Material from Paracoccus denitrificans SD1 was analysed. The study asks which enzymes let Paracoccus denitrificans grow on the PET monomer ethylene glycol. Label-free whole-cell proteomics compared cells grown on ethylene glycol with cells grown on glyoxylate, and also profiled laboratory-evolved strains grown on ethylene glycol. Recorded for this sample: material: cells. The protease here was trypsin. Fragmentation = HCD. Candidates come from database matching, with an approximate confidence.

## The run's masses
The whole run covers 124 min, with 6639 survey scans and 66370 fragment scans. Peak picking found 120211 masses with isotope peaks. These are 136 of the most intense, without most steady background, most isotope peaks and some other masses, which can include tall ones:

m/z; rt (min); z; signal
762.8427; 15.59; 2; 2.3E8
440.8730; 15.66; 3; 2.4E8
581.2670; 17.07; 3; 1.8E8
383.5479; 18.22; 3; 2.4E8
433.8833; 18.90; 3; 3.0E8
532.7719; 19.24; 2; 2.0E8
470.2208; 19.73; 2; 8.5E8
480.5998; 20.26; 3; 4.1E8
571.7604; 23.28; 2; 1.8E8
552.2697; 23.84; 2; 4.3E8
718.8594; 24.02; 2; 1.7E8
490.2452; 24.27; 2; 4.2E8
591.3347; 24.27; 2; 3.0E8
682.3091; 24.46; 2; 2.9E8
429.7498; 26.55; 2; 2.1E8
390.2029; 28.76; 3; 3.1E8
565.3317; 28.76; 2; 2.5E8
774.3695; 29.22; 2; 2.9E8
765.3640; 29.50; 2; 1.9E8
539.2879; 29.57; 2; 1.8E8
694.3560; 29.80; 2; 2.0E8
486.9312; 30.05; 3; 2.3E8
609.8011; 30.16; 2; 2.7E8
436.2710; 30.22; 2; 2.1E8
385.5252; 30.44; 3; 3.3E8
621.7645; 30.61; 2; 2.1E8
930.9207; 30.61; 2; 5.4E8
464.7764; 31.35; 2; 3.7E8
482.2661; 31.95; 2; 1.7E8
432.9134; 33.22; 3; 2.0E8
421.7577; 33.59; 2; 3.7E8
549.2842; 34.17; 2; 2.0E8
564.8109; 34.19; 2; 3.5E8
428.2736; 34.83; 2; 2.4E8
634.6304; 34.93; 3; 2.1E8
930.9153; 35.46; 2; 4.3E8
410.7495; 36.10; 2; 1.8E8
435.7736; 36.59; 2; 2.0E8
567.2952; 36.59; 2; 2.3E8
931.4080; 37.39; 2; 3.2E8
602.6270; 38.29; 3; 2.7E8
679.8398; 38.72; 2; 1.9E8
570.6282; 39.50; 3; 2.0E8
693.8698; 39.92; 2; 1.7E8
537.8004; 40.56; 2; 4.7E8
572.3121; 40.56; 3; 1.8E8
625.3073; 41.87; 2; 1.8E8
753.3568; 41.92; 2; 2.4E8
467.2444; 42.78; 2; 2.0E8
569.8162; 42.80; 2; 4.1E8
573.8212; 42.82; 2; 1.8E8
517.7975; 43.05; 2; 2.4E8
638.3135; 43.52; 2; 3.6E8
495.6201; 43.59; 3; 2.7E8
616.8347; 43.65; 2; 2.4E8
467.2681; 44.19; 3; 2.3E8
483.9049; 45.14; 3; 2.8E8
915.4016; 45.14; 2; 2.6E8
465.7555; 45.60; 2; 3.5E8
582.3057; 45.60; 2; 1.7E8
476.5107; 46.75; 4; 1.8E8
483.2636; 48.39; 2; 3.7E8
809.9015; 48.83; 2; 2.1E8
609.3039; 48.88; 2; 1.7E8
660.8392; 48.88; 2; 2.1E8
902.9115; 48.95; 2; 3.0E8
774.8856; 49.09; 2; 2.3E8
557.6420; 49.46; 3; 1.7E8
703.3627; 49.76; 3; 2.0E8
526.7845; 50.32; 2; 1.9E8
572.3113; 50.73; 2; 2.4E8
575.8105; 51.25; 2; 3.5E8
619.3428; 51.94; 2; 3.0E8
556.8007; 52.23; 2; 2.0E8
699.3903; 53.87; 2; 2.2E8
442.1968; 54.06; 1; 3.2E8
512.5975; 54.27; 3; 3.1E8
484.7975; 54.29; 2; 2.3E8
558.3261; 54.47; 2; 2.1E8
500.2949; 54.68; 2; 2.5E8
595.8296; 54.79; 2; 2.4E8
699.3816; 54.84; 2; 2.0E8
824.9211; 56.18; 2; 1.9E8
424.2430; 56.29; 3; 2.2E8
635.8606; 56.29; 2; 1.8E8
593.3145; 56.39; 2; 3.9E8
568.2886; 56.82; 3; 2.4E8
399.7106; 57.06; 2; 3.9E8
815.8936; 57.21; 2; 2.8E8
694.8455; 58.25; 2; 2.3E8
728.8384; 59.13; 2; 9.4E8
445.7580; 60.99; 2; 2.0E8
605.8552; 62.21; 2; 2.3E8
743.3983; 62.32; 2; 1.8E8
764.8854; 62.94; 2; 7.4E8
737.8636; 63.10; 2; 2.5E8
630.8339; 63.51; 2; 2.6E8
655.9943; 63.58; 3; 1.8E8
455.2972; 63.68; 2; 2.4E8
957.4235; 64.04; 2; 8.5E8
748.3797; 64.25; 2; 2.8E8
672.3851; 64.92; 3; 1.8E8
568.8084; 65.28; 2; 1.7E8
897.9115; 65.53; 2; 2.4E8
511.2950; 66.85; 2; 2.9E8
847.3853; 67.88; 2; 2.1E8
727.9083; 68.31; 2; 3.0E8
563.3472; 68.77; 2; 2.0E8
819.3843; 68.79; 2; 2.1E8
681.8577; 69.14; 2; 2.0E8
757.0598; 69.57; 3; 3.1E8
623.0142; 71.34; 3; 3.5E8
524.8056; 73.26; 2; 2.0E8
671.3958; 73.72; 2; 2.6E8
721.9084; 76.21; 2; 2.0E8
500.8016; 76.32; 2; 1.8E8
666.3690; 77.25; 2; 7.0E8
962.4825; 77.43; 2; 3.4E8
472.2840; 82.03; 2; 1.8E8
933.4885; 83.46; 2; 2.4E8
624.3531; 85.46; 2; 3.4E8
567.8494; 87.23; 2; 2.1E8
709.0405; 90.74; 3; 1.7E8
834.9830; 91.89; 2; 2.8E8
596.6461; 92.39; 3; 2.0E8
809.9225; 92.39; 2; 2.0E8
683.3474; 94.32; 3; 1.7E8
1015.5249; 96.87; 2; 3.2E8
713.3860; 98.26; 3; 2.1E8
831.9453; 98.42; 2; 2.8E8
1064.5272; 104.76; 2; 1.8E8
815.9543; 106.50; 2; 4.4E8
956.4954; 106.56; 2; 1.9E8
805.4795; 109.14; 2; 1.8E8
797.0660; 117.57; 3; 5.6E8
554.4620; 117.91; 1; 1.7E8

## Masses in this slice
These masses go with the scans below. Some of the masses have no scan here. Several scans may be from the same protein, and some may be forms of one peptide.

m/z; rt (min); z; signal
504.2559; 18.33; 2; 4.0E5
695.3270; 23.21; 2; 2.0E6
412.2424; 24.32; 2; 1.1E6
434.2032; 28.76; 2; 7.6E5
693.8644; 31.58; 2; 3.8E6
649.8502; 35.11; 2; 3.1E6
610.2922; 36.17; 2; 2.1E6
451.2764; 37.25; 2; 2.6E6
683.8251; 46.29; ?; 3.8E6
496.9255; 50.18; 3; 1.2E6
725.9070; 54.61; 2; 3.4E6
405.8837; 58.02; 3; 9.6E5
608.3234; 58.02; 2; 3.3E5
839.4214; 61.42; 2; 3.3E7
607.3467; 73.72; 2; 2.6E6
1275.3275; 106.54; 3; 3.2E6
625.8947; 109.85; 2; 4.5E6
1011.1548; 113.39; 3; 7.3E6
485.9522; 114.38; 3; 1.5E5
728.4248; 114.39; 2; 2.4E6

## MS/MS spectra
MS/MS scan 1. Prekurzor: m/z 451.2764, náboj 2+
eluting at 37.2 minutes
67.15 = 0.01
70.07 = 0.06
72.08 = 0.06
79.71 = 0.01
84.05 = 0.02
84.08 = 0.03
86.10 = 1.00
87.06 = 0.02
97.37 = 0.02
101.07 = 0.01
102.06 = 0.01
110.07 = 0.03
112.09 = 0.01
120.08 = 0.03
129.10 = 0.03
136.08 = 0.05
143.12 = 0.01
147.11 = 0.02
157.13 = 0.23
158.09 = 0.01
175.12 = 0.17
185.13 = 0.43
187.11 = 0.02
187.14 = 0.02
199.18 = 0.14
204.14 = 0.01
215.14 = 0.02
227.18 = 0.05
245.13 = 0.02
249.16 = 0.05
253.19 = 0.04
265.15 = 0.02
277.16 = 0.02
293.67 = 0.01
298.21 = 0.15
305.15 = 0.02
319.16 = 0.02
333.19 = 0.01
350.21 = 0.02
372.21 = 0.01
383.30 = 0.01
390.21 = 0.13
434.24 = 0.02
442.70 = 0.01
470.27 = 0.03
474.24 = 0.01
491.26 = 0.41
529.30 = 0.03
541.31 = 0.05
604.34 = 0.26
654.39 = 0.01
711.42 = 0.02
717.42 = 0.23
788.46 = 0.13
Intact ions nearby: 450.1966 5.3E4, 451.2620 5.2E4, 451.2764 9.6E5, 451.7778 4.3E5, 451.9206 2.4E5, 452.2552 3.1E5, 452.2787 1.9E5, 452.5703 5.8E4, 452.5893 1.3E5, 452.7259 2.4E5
Ranked matches:
- IALITGASR - confident, 99%
Fragment annotation: imm. L/I (86.10), imm. R-NH3 (112.09), a2+ (157.13), y1-NH3+ (158.09), y1+ (175.12), b2+ (185.13), int(IT-CO) (187.14), int(LI-CO) (199.18), int(IT) (215.14), int(LI) (227.18), y2-NH3+ (245.13), y6-H2O++ (293.67), b3+ (298.21), y3+ (333.19), y7-H2O++ (350.21), y4+ (390.21), y5+ (491.26), y6+ (604.34), y7+ (717.42), y8+ (788.46)

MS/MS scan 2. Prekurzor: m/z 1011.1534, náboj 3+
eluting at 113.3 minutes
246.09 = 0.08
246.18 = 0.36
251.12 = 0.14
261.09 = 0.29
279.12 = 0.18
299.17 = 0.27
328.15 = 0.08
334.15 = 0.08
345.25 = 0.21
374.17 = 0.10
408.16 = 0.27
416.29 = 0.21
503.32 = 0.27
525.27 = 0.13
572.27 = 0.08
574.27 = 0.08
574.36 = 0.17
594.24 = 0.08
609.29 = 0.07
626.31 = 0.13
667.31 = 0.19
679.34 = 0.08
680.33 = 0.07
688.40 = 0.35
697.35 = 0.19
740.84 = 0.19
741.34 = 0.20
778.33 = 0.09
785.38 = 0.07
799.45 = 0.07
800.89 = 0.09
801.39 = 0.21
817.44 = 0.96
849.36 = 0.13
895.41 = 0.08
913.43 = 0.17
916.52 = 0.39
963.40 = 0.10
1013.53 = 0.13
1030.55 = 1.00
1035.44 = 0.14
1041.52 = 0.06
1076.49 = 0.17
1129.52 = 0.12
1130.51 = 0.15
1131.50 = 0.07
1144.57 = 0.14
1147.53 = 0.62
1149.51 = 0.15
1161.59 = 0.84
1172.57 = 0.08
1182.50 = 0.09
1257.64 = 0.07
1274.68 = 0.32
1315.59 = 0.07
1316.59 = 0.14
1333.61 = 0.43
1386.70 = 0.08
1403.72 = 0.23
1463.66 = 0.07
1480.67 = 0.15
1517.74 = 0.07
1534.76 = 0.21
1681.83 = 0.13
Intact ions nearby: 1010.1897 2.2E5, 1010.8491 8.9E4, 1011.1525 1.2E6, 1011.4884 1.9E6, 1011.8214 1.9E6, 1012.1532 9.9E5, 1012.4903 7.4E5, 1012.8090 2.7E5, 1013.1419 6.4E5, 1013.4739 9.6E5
Ranked matches: unknown

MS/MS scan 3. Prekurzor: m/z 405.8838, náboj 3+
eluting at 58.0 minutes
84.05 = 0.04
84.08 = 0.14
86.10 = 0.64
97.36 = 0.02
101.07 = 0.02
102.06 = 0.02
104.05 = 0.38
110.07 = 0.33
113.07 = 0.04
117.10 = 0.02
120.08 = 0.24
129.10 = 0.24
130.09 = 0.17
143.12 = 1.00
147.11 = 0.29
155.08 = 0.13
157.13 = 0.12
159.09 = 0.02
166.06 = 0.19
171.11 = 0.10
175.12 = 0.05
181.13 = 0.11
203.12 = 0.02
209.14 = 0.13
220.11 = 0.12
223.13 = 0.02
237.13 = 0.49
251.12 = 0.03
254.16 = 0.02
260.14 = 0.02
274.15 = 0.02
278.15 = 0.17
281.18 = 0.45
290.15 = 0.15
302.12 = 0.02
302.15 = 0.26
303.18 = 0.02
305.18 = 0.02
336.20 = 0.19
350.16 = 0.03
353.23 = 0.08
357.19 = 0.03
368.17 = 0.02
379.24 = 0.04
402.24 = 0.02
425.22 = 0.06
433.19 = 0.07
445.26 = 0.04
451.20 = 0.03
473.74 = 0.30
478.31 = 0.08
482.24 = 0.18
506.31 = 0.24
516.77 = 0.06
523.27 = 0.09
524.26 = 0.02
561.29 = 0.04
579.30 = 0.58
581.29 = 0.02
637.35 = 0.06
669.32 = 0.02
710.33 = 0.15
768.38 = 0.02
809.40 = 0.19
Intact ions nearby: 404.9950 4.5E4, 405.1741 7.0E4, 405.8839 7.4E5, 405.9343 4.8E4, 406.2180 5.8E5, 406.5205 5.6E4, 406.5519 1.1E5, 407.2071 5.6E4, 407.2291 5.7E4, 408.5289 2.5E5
Ranked matches:
- GIVHVMPGFMK - confident, 99%
Fragment annotation: imm. K-NH3 (84.08), imm. L/I (86.10), imm. M (104.05), imm. H (110.07), imm. F (120.08), y1-H2O+ (129.10), y1-NH3+ (130.09), a2+ (143.12), y1+ (147.11), int(PG) (155.08), b2+ (171.11), int(VH-CO) (209.14), int(VH) (237.13), y2-H2O+ (260.14), y2+ (278.15), y5++ (290.15), int(PGF) (302.15), int(VHV) (336.20), int(HVM) (368.17), y3+ (425.22), int(MPGF) (433.19), y8++ (473.74), a5+ (478.31), y4+ (482.24), b5+ (506.31), y9++ (523.27), y5+ (579.30), b6+ (637.35), y6+ (710.33), y7+ (809.40)

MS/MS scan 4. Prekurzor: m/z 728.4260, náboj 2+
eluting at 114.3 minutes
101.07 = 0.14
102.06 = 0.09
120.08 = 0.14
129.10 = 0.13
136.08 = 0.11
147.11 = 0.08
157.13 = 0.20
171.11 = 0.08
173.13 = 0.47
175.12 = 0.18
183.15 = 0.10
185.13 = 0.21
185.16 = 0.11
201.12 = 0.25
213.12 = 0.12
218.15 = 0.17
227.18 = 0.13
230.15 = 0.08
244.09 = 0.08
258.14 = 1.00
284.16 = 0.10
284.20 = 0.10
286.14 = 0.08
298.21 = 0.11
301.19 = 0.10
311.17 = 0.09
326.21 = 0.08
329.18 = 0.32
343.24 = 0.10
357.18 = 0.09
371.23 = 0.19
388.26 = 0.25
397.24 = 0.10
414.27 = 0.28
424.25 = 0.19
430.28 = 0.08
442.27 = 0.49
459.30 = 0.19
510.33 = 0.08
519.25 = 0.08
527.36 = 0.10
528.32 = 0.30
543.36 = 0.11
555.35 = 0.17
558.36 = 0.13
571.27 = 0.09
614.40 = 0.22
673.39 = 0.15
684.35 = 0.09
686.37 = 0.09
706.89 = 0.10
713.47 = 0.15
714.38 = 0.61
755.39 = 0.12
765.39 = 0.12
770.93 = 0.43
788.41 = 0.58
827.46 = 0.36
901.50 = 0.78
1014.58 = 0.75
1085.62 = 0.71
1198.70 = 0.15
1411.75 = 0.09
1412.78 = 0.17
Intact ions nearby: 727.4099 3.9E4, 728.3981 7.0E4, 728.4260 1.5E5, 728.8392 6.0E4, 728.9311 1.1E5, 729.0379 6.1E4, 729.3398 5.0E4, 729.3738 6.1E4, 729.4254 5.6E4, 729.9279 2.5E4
Ranked matches:
- SGLLALLDDVAGIAK - probable, 85%
- SGLIALLDDVAGIAK - unlikely, 15%
Leucine and isoleucine cannot be told apart here.
Fragment annotation for the leading candidate: y1-H2O+ (129.10), y1+ (147.11), int(LA-CO) (157.13), int(GL) (171.11), int(LA) (185.13), y2-NH3+ (201.12), y2+ (218.15), int(LL) (227.18), a3+ (230.15), b3+ (258.14), int(GLL) (284.20), int(DVA) (286.14), int(LLA) (298.21), a4+ (343.24), b4+ (371.23), y4+ (388.26), a5+ (414.27), b5-H2O+ (424.25), b5+ (442.27), y5+ (459.30), a6+ (527.36), b6+ (555.35), y6+ (558.36), y7+ (673.39), y8+ (788.41), y9+ (901.50), y10+ (1014.58), y11+ (1085.62), y12+ (1198.70)

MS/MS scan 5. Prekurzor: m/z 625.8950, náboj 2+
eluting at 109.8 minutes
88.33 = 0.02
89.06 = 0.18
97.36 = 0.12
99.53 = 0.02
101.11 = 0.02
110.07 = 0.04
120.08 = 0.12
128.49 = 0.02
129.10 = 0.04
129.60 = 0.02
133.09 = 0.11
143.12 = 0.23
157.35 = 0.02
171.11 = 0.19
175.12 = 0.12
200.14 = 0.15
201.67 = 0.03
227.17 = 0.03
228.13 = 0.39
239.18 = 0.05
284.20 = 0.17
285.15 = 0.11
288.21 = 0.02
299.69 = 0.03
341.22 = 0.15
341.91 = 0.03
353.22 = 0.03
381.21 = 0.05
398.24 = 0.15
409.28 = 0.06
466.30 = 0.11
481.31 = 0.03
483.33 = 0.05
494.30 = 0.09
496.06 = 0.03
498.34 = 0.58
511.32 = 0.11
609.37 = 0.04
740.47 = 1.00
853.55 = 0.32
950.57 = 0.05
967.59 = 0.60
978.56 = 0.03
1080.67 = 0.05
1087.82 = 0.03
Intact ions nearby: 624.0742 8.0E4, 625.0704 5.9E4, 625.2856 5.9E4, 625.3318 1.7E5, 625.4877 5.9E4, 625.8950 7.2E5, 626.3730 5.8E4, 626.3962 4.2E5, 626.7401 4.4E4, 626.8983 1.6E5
Ranked matches:
- GLINLIEPLLR - confident, 99%
Fragment annotation: a2+ (143.12), b2+ (171.11), y1+ (175.12), int(IN-CO) (200.14), int(LI) (227.17), int(IN) (228.13), b3+ (284.20), y2+ (288.21), int(LIN) (341.22), b4-NH3+ (381.21), b4+ (398.24), y4-NH3+ (481.31), a5+ (483.33), b5-NH3+ (494.30), y4+ (498.34), b5+ (511.32), y5-H2O+ (609.37), y6+ (740.47), y7+ (853.55), y8-NH3+ (950.57), y8+ (967.59)

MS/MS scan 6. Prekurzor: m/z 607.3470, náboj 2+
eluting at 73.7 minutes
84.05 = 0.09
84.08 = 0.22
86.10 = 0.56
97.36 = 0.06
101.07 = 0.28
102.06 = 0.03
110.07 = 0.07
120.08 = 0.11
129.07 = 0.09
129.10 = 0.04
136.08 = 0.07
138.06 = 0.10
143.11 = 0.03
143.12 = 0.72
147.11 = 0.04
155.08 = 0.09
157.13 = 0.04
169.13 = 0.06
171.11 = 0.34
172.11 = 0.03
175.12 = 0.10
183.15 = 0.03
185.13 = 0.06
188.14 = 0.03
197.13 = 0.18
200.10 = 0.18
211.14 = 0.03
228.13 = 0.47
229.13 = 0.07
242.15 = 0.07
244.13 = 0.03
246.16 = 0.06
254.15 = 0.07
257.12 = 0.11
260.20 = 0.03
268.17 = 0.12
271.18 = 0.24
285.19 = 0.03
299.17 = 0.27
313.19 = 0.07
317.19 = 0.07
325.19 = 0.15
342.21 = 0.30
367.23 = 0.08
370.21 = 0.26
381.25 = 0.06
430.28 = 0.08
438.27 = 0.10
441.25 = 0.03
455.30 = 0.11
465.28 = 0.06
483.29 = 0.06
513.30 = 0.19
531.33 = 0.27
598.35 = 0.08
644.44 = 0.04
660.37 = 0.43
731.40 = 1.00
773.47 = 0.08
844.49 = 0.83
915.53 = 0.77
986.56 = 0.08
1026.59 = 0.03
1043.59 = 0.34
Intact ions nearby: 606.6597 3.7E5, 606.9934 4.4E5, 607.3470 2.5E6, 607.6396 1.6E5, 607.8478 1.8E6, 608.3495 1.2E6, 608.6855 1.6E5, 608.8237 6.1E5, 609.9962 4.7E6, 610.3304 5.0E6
Ranked matches:
- GLGAALAETLAAR - confident, 99%
Fragment annotation: imm. E-H2O (84.05), imm. L/I (86.10), int(GA-CO) (101.07), imm. E (102.06), int(GA) (129.07), a2+ (143.12), int(AL-CO) (157.13), b2+ (171.11), y1+ (175.12), int(AL) (185.13), int(GAA) (200.10), b3+ (228.13), y2-NH3+ (229.13), int(LGA) (242.15), y2+ (246.16), a4+ (271.18), b4+ (299.17), int(LGAA) (313.19), y3+ (317.19), a5+ (342.21), b5+ (370.21), y4+ (430.28), a6+ (455.30), b6-H2O+ (465.28), b6+ (483.29), y5+ (531.33), precursor-H2O++ (598.35), y6+ (660.37), y7+ (731.40), y8+ (844.49), y9+ (915.53), y10+ (986.56), y11+ (1043.59)

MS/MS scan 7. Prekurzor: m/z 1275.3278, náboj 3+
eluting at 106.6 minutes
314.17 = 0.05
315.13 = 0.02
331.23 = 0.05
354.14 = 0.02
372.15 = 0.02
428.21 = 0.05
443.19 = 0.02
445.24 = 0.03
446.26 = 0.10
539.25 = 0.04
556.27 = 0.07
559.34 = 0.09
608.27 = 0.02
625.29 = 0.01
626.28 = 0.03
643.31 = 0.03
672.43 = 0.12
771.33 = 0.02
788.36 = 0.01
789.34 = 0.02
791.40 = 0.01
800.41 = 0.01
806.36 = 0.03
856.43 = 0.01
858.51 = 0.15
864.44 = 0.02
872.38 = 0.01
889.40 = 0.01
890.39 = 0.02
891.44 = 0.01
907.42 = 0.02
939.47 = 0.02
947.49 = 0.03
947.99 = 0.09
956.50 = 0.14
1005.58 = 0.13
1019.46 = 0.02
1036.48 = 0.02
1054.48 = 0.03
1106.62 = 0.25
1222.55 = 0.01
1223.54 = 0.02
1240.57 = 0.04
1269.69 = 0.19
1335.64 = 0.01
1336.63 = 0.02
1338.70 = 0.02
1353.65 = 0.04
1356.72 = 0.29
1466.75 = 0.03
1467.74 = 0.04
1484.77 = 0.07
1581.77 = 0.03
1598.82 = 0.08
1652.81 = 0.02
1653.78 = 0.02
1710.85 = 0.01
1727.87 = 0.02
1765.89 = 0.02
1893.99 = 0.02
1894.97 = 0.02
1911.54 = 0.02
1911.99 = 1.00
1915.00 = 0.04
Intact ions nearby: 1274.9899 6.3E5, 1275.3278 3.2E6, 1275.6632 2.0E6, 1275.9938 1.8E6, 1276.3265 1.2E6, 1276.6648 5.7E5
Ranked matches: no confident match

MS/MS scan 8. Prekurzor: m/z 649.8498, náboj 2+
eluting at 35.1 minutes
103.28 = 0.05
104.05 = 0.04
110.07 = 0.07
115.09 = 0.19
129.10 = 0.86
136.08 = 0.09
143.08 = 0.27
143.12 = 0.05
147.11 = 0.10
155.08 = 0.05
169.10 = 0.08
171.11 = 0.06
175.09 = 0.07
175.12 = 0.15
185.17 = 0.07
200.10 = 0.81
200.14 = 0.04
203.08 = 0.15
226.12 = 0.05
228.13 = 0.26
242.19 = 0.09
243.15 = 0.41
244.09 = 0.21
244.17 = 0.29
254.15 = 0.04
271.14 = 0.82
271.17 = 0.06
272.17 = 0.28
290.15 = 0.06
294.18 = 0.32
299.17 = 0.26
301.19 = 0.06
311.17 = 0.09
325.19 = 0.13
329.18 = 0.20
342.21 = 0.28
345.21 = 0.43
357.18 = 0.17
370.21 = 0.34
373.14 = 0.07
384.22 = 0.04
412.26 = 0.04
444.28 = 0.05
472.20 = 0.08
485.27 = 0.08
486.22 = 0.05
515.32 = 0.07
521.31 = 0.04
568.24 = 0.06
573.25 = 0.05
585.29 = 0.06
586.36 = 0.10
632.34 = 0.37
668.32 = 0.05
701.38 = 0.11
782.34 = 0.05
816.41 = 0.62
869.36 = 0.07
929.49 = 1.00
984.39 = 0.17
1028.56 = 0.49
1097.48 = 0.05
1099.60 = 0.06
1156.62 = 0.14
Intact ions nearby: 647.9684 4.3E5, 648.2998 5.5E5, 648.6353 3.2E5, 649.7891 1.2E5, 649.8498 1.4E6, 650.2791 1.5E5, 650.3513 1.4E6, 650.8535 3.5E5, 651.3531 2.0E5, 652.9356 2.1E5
Ranked matches:
- AAGAVIDDAAVTPK - confident, 99%
Fragment annotation: a2+ (115.09), y1-H2O+ (129.10), b2+ (143.08), int(AV-CO) (143.12), y1+ (147.11), int(AV) (171.11), b3+ (200.10), int(GAV) (228.13), a4+ (243.15), y2+ (244.17), b4+ (271.14), int(AGAV) (299.17), a5+ (342.21), y3+ (345.21), int(DAAV) (357.18), b5+ (370.21), int(DDAA) (373.14), y4+ (444.28), y5+ (515.32), y6+ (586.36), y7+ (701.38), y8+ (816.41), y9+ (929.49), y10+ (1028.56), y11+ (1099.60), y12+ (1156.62)

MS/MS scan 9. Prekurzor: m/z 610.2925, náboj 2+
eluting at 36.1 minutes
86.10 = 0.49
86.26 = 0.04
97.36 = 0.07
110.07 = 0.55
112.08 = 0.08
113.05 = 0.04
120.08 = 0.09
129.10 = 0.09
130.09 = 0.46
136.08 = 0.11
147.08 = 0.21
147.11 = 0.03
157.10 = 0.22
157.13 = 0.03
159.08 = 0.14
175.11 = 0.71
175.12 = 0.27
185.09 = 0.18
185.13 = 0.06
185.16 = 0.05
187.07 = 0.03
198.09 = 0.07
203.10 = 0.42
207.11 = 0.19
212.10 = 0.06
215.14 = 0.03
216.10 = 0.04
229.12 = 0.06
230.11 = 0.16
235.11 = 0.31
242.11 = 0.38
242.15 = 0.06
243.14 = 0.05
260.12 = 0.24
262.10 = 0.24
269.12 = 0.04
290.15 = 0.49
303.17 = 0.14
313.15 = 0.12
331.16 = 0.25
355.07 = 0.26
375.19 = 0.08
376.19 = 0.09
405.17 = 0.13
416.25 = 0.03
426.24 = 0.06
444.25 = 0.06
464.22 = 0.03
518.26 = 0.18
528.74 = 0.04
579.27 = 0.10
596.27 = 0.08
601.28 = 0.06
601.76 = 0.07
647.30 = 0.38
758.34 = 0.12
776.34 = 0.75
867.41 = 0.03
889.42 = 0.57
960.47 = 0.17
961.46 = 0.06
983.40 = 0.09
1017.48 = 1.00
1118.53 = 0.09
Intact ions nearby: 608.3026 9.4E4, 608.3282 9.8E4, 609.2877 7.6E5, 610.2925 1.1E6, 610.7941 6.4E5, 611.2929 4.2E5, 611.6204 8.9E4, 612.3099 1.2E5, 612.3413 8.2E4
Ranked matches:
- TTGALEELDDR - confident, 99%
Fragment annotation: imm. L/I (86.10), int(AL-CO) (157.13), int(TG) (159.08), a2+ (175.11), y1+ (175.12), b2-H2O+ (185.09), int(AL) (185.13), b2+ (203.10), int(TGA-H2O) (212.10), int(LE-CO) (215.14), int(LD) (229.12), int(TGA) (230.11), b3-H2O+ (242.11), int(GAL) (242.15), int(LE) (243.14), b3+ (260.12), y2+ (290.15), a4+ (303.17), b4-H2O+ (313.15), b4+ (331.16), y3+ (405.17), a5+ (416.25), b5-H2O+ (426.24), b5+ (444.25), y4+ (518.26), precursor-H2O++ (601.28), y5+ (647.30), y6-H2O+ (758.34), y6+ (776.34), y7+ (889.42), y8+ (960.47), y9+ (1017.48), y10+ (1118.53)

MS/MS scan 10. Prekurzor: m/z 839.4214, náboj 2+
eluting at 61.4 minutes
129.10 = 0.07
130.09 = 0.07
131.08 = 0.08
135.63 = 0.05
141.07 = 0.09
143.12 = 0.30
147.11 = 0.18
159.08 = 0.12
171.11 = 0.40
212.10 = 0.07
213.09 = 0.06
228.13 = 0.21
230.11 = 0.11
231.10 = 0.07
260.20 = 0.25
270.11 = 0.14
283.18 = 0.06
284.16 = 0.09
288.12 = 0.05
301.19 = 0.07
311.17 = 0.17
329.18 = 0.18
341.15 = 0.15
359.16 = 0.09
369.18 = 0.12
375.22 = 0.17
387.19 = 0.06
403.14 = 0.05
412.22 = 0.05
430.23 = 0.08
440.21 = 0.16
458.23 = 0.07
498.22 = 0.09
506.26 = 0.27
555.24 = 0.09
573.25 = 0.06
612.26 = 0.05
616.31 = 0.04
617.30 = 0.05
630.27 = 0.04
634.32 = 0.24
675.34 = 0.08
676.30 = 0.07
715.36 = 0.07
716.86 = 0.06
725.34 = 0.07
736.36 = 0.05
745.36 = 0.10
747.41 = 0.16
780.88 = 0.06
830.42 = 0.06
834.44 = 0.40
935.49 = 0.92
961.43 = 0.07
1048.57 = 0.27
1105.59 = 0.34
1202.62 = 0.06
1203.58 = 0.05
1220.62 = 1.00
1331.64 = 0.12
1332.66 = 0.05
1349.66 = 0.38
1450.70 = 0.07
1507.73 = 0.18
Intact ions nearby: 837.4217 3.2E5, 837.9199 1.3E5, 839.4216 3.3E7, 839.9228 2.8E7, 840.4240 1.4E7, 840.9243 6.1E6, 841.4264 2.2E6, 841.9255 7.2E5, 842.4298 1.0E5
Ranked matches: unknown

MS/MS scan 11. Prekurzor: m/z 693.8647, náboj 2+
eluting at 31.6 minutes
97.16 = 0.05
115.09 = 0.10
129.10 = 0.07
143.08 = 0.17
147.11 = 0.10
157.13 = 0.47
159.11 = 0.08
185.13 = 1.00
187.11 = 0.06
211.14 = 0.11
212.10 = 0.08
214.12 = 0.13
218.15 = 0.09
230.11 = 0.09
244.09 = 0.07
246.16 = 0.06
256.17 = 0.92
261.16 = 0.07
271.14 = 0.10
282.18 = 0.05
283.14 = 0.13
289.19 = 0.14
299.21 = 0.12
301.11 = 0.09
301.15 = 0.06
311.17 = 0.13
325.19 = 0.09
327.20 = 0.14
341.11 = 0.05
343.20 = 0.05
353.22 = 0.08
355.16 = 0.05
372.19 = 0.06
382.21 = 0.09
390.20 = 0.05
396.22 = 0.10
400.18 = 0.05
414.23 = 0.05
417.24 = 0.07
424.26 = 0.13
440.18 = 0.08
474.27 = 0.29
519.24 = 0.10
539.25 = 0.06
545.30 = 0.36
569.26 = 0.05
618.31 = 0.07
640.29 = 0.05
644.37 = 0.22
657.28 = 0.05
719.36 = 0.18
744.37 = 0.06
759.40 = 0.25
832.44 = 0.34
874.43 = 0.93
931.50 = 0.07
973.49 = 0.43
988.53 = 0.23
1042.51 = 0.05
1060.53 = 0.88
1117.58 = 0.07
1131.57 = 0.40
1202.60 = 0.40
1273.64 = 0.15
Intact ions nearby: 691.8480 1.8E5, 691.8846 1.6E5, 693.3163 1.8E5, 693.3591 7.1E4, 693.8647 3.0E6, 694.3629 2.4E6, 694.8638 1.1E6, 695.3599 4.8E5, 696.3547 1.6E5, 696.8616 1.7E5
Ranked matches:
- IAAASVDDVAGQAAK - confident, 99%
Fragment annotation: int(AA-CO) (115.09), y1-H2O+ (129.10), int(AA) (143.08), y1+ (147.11), a2+ (157.13), int(SV-CO) (159.11), b2+ (185.13), int(SV) (187.11), int(AAS-H2O) (212.10), int(AAA) (214.12), y2+ (218.15), int(AAS) (230.11), b3+ (256.17), y3+ (289.19), a4+ (299.21), int(AAAS) (301.15), b4+ (327.20), b5-H2O+ (396.22), b5+ (414.23), y4+ (417.24), y5+ (474.27), y6+ (545.30), y7+ (644.37), y8+ (759.40), y9+ (874.43), y10+ (973.49), y11-H2O+ (1042.51), y11+ (1060.53), y12+ (1131.57), y13+ (1202.60), y14+ (1273.64)
Looks chimeric with: VGNEGVITVEENK/2 at m/z 694.36, with y2+ (261.16), b3+ (271.14), y3+ (390.20), b4+ (400.18), y4+ (519.24), y5+ (618.31), y6+ (719.36), y7+ (832.44), y9+ (988.53), y10+ (1117.58)

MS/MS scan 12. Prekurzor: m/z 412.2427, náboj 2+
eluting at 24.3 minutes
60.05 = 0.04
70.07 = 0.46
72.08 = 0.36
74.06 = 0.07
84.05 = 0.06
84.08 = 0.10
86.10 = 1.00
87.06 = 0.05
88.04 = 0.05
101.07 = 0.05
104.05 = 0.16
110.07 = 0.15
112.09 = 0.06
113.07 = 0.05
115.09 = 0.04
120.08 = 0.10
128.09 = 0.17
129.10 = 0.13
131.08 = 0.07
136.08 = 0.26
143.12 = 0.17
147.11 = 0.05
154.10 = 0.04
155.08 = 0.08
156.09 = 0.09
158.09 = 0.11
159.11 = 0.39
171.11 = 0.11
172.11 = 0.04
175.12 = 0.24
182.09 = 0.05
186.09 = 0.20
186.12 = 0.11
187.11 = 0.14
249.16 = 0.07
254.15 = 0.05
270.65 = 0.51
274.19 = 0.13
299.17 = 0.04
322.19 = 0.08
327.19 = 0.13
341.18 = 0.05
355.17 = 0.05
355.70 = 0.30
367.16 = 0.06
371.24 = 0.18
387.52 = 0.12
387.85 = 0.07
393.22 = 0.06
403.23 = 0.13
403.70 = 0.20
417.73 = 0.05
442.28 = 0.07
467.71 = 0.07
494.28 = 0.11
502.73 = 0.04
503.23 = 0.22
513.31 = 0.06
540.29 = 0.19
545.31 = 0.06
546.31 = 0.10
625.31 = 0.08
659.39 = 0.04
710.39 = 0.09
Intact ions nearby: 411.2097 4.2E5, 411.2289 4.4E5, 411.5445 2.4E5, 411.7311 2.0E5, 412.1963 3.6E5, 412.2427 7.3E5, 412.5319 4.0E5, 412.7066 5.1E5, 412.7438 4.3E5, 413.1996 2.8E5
Ranked matches:
- NAGPLVPR - likely, 70%
Fragment annotation: imm. P (70.07), imm. V (72.08), imm. L/I (86.10), a1+ (87.06), imm. R-NH3 (112.09), a2+ (158.09), y1+ (175.12), b2+ (186.09), y3+ (371.24), precursor-H2O++ (403.23)

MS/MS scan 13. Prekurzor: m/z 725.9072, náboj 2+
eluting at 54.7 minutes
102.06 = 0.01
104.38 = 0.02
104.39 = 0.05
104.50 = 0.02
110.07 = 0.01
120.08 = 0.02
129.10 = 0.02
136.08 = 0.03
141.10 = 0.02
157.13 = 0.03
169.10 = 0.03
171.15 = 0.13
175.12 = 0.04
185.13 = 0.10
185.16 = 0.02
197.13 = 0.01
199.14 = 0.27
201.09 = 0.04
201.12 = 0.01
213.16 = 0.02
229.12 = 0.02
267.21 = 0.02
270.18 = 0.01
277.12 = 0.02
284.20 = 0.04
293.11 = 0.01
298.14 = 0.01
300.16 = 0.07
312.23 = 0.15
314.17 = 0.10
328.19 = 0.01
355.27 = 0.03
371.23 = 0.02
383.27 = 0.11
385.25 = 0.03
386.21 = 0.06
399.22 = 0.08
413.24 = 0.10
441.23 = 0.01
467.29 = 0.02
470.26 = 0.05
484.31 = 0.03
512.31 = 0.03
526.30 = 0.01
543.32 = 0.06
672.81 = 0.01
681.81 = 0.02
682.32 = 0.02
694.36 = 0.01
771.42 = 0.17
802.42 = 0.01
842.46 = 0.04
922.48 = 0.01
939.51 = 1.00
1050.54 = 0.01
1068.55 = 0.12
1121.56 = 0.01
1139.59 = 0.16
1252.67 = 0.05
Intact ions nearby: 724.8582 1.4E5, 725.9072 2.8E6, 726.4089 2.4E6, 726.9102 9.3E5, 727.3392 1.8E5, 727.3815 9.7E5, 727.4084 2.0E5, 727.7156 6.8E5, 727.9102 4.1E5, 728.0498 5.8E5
Ranked matches:
- VVIAEPAPMPTAVR - confident, 99%
Fragment annotation: imm. E (102.06), int(PA-CO) (141.10), int(IA-CO) (157.13), int(PA) (169.10), a2+ (171.15), y1+ (175.12), int(IA) (185.13), int(VI-CO) (185.16), b2+ (199.14), int(AE) (201.09), int(VI) (213.16), int(VIA) (284.20), int(AEP) (298.14), b3+ (312.23), int(IAE) (314.17), a4+ (355.27), b4+ (383.27), y7++ (386.21), int(VIAE) (413.24), y9++ (470.26), a5+ (484.31), b5+ (512.31), y5-NH3+ (526.30), y5+ (543.32), y7+ (771.42), y8+ (842.46), y9-NH3+ (922.48), y9+ (939.51), y10-H2O+ (1050.54), y10+ (1068.55), y11+ (1139.59), y12+ (1252.67)

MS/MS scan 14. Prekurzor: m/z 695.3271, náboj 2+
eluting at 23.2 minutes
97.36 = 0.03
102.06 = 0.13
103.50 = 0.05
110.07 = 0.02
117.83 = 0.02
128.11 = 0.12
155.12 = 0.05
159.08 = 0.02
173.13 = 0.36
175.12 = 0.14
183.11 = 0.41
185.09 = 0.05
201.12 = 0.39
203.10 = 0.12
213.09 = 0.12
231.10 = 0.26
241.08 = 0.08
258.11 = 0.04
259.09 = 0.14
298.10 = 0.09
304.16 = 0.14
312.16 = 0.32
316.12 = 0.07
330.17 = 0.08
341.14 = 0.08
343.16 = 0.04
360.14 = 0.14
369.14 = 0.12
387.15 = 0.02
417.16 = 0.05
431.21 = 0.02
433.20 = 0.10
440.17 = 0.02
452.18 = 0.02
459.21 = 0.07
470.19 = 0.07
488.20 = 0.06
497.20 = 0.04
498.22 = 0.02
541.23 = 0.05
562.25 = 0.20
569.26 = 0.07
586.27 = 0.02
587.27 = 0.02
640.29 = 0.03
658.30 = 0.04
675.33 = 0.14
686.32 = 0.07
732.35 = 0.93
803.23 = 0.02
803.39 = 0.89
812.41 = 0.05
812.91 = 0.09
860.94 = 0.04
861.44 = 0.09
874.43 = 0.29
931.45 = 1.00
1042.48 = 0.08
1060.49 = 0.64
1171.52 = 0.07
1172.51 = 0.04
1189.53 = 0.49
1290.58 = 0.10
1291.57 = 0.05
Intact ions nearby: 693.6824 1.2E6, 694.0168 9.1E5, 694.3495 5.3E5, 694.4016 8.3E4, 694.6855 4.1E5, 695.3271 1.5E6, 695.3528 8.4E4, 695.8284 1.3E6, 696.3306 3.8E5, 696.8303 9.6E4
Ranked matches:
- VTEEGAAGLEEER - confident, 99%
Fragment annotation: imm. E (102.06), a2+ (173.13), y1+ (175.12), b2-H2O+ (183.11), b2+ (201.12), int(TE-CO) (203.10), int(TE-H2O) (213.09), int(TE) (231.10), int(EE-H2O) (241.08), int(EGA) (258.11), int(EE) (259.09), int(EEG-H2O) (298.10), y2+ (304.16), b3-H2O+ (312.16), int(EEG) (316.12), b3+ (330.17), int(TEE) (360.14), int(EEGA) (387.15), int(TEEG) (417.16), a4+ (431.21), y3+ (433.20), b4+ (459.21), b5-H2O+ (498.22), y4+ (562.25), b6-H2O+ (569.26), y11-H2O++ (586.27), b6+ (587.27), b7-H2O+ (640.29), b7+ (658.30), y5+ (675.33), precursor-H2O++ (686.32), y6+ (732.35), y7+ (803.39), y8+ (874.43), y9+ (931.45), y10-H2O+ (1042.48), y10+ (1060.49), y11-H2O+ (1171.52), y11-NH3+ (1172.51), y11+ (1189.53), y12+ (1290.58)

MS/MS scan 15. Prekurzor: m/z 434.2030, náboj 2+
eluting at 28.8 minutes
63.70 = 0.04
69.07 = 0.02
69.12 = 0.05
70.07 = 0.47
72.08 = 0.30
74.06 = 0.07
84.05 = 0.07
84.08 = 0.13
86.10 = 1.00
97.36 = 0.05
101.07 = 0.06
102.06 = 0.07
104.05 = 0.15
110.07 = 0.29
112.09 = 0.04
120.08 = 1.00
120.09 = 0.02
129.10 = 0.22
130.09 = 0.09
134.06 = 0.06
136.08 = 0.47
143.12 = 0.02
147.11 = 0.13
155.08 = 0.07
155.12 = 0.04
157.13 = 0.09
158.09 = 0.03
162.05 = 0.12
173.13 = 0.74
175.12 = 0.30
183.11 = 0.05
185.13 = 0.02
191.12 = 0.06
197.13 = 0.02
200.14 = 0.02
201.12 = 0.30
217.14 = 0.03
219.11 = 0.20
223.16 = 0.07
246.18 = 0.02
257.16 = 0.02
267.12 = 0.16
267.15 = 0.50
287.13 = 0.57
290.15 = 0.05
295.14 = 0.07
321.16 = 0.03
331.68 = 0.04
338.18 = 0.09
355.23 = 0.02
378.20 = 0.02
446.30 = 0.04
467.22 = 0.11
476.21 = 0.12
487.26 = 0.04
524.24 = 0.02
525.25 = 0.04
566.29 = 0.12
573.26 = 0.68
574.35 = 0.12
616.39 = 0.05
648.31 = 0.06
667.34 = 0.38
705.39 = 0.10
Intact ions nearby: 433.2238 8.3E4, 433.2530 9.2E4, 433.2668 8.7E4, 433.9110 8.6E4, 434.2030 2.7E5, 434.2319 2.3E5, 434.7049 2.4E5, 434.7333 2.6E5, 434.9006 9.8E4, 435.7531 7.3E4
Ranked matches:
- FFPGEDR - likely, 80%
Fragment annotation: imm. P (70.07), imm. E-H2O (84.05), imm. E (102.06), imm. R-NH3 (112.09), imm. F (120.08), y1-NH3+ (158.09), y1+ (175.12), a2+ (267.15), y5++ (287.13), y2+ (290.15), b2+ (295.14), y4+ (476.21), y5+ (573.26)

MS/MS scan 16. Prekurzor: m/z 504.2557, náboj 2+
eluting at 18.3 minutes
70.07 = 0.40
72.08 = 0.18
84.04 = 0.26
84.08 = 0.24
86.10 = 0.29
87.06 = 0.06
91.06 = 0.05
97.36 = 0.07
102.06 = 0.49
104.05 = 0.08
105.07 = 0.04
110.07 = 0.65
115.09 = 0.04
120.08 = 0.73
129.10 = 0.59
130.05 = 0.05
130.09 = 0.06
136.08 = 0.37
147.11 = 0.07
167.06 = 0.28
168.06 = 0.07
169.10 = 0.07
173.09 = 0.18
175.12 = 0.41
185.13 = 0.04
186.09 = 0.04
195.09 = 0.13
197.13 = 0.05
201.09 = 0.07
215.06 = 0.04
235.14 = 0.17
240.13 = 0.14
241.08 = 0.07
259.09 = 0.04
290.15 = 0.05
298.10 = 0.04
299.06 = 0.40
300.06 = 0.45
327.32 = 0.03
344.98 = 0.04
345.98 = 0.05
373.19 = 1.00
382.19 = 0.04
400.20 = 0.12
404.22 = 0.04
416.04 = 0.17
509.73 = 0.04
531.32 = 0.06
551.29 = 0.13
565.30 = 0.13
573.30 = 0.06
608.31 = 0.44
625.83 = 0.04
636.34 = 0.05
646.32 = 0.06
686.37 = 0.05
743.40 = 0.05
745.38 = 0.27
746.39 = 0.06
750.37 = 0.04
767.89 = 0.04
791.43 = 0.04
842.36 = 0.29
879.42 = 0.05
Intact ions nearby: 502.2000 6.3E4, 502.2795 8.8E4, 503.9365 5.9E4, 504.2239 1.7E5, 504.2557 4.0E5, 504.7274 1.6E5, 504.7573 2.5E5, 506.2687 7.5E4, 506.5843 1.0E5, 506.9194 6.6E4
Ranked matches:
- YVHGFSAAR - likely, 80%
Fragment annotation: imm. V (72.08), imm. H (110.07), imm. F (120.08), imm. Y (136.08), y1+ (175.12), int(HG) (195.09), a2+ (235.14), y7++ (373.19), b3-H2O+ (382.19), b3+ (400.20), y4+ (404.22), y5+ (551.29), y6+ (608.31), y7+ (745.38)

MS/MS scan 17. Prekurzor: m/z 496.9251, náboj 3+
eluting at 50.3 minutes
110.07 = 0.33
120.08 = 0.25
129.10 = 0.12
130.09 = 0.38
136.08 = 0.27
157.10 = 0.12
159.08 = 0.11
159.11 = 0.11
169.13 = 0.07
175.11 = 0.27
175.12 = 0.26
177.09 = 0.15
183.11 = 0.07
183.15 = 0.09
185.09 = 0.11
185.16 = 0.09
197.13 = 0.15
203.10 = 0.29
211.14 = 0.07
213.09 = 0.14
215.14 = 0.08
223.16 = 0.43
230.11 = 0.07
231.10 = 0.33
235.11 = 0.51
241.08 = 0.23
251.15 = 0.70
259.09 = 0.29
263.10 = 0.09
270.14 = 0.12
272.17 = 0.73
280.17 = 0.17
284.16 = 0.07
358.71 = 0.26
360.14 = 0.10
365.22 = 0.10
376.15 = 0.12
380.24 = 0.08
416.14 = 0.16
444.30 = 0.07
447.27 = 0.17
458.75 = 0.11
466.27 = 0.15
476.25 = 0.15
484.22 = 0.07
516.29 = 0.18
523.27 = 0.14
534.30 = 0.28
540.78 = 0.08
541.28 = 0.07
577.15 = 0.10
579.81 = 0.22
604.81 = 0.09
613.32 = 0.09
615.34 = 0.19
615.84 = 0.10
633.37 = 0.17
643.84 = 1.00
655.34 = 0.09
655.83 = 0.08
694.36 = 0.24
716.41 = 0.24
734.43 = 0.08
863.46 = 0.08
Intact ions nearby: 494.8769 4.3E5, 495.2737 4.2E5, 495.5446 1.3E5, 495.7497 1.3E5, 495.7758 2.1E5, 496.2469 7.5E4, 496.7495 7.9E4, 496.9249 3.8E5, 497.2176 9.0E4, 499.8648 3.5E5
Ranked matches:
- TTGALEELDDRIR - confident, 99%
Fragment annotation: a2+ (175.11), y1+ (175.12), b2-H2O+ (185.09), b2+ (203.10), int(TGA) (230.11), y4++ (280.17), y3+ (444.30), y7++ (458.75), y8++ (523.27), y9++ (579.81), y11++ (643.84), y12++ (694.36)

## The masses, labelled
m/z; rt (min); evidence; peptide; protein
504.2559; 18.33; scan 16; YVHGFSAAR (uncertain); DUF808 domain-containing protein (A1B436), if the peptide is right
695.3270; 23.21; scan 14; VTEEGAAGLEEER; DUF808 domain-containing protein (A1B436)
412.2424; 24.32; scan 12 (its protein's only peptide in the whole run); NAGPLVPR (uncertain); Uncharacterized protein (A1B0P5), if the peptide is right (rests on one peptide)
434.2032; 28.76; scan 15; FFPGEDR (uncertain); Short-chain dehydrogenase/reductase SDR (A1B8D7), if the peptide is right
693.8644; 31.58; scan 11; IAAASVDDVAGQAAK; DUF808 domain-containing protein (A1B436)
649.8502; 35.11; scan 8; AAGAVIDDAAVTPK; DUF808 domain-containing protein (A1B436)
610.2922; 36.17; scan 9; TTGALEELDDR; Short-chain dehydrogenase/reductase SDR (A1B8D7)
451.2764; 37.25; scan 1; IALITGASR; Short-chain dehydrogenase/reductase SDR (A1B8D7)
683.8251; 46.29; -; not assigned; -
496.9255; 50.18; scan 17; TTGALEELDDRIR; Short-chain dehydrogenase/reductase SDR (A1B8D7)
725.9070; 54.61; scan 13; VVIAEPAPMPTAVR; Short-chain dehydrogenase/reductase SDR (A1B8D7)
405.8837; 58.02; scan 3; GIVHVMPGFMK; DUF808 domain-containing protein (A1B436)
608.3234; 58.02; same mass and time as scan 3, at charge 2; GIVHVMPGFMK; DUF808 domain-containing protein (A1B436)
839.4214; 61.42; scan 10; not assigned; -
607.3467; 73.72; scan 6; GLGAALAETLAAR; Short-chain dehydrogenase/reductase SDR (A1B8D7)
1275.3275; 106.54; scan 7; not assigned; -
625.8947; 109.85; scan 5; GLINLIEPLLR; Short-chain dehydrogenase/reductase SDR (A1B8D7)
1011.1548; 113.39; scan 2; not assigned; -
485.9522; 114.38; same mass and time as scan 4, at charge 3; SGLLALLDDVAGIAK; DUF808 domain-containing protein (A1B436)
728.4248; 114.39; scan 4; SGLLALLDDVAGIAK; DUF808 domain-containing protein (A1B436)

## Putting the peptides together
- Scans 1, 5, 6, 9, 13 and 17: 6 peptides of Short-chain dehydrogenase/reductase SDR (Pden_3714, A1B8D7). These scans cover residues 26-47, 57-69, 139-149 and 196-209 of its 236 residues. Scan 15 may belong here too.
- Scans 3, 4, 8, 11 and 14: 5 peptides of DUF808 domain-containing protein (Pden_2188, A1B436). These scans cover residues 2-31, 36-49, 128-140 and 217-227 of its 322 residues. Scan 16 may belong here too.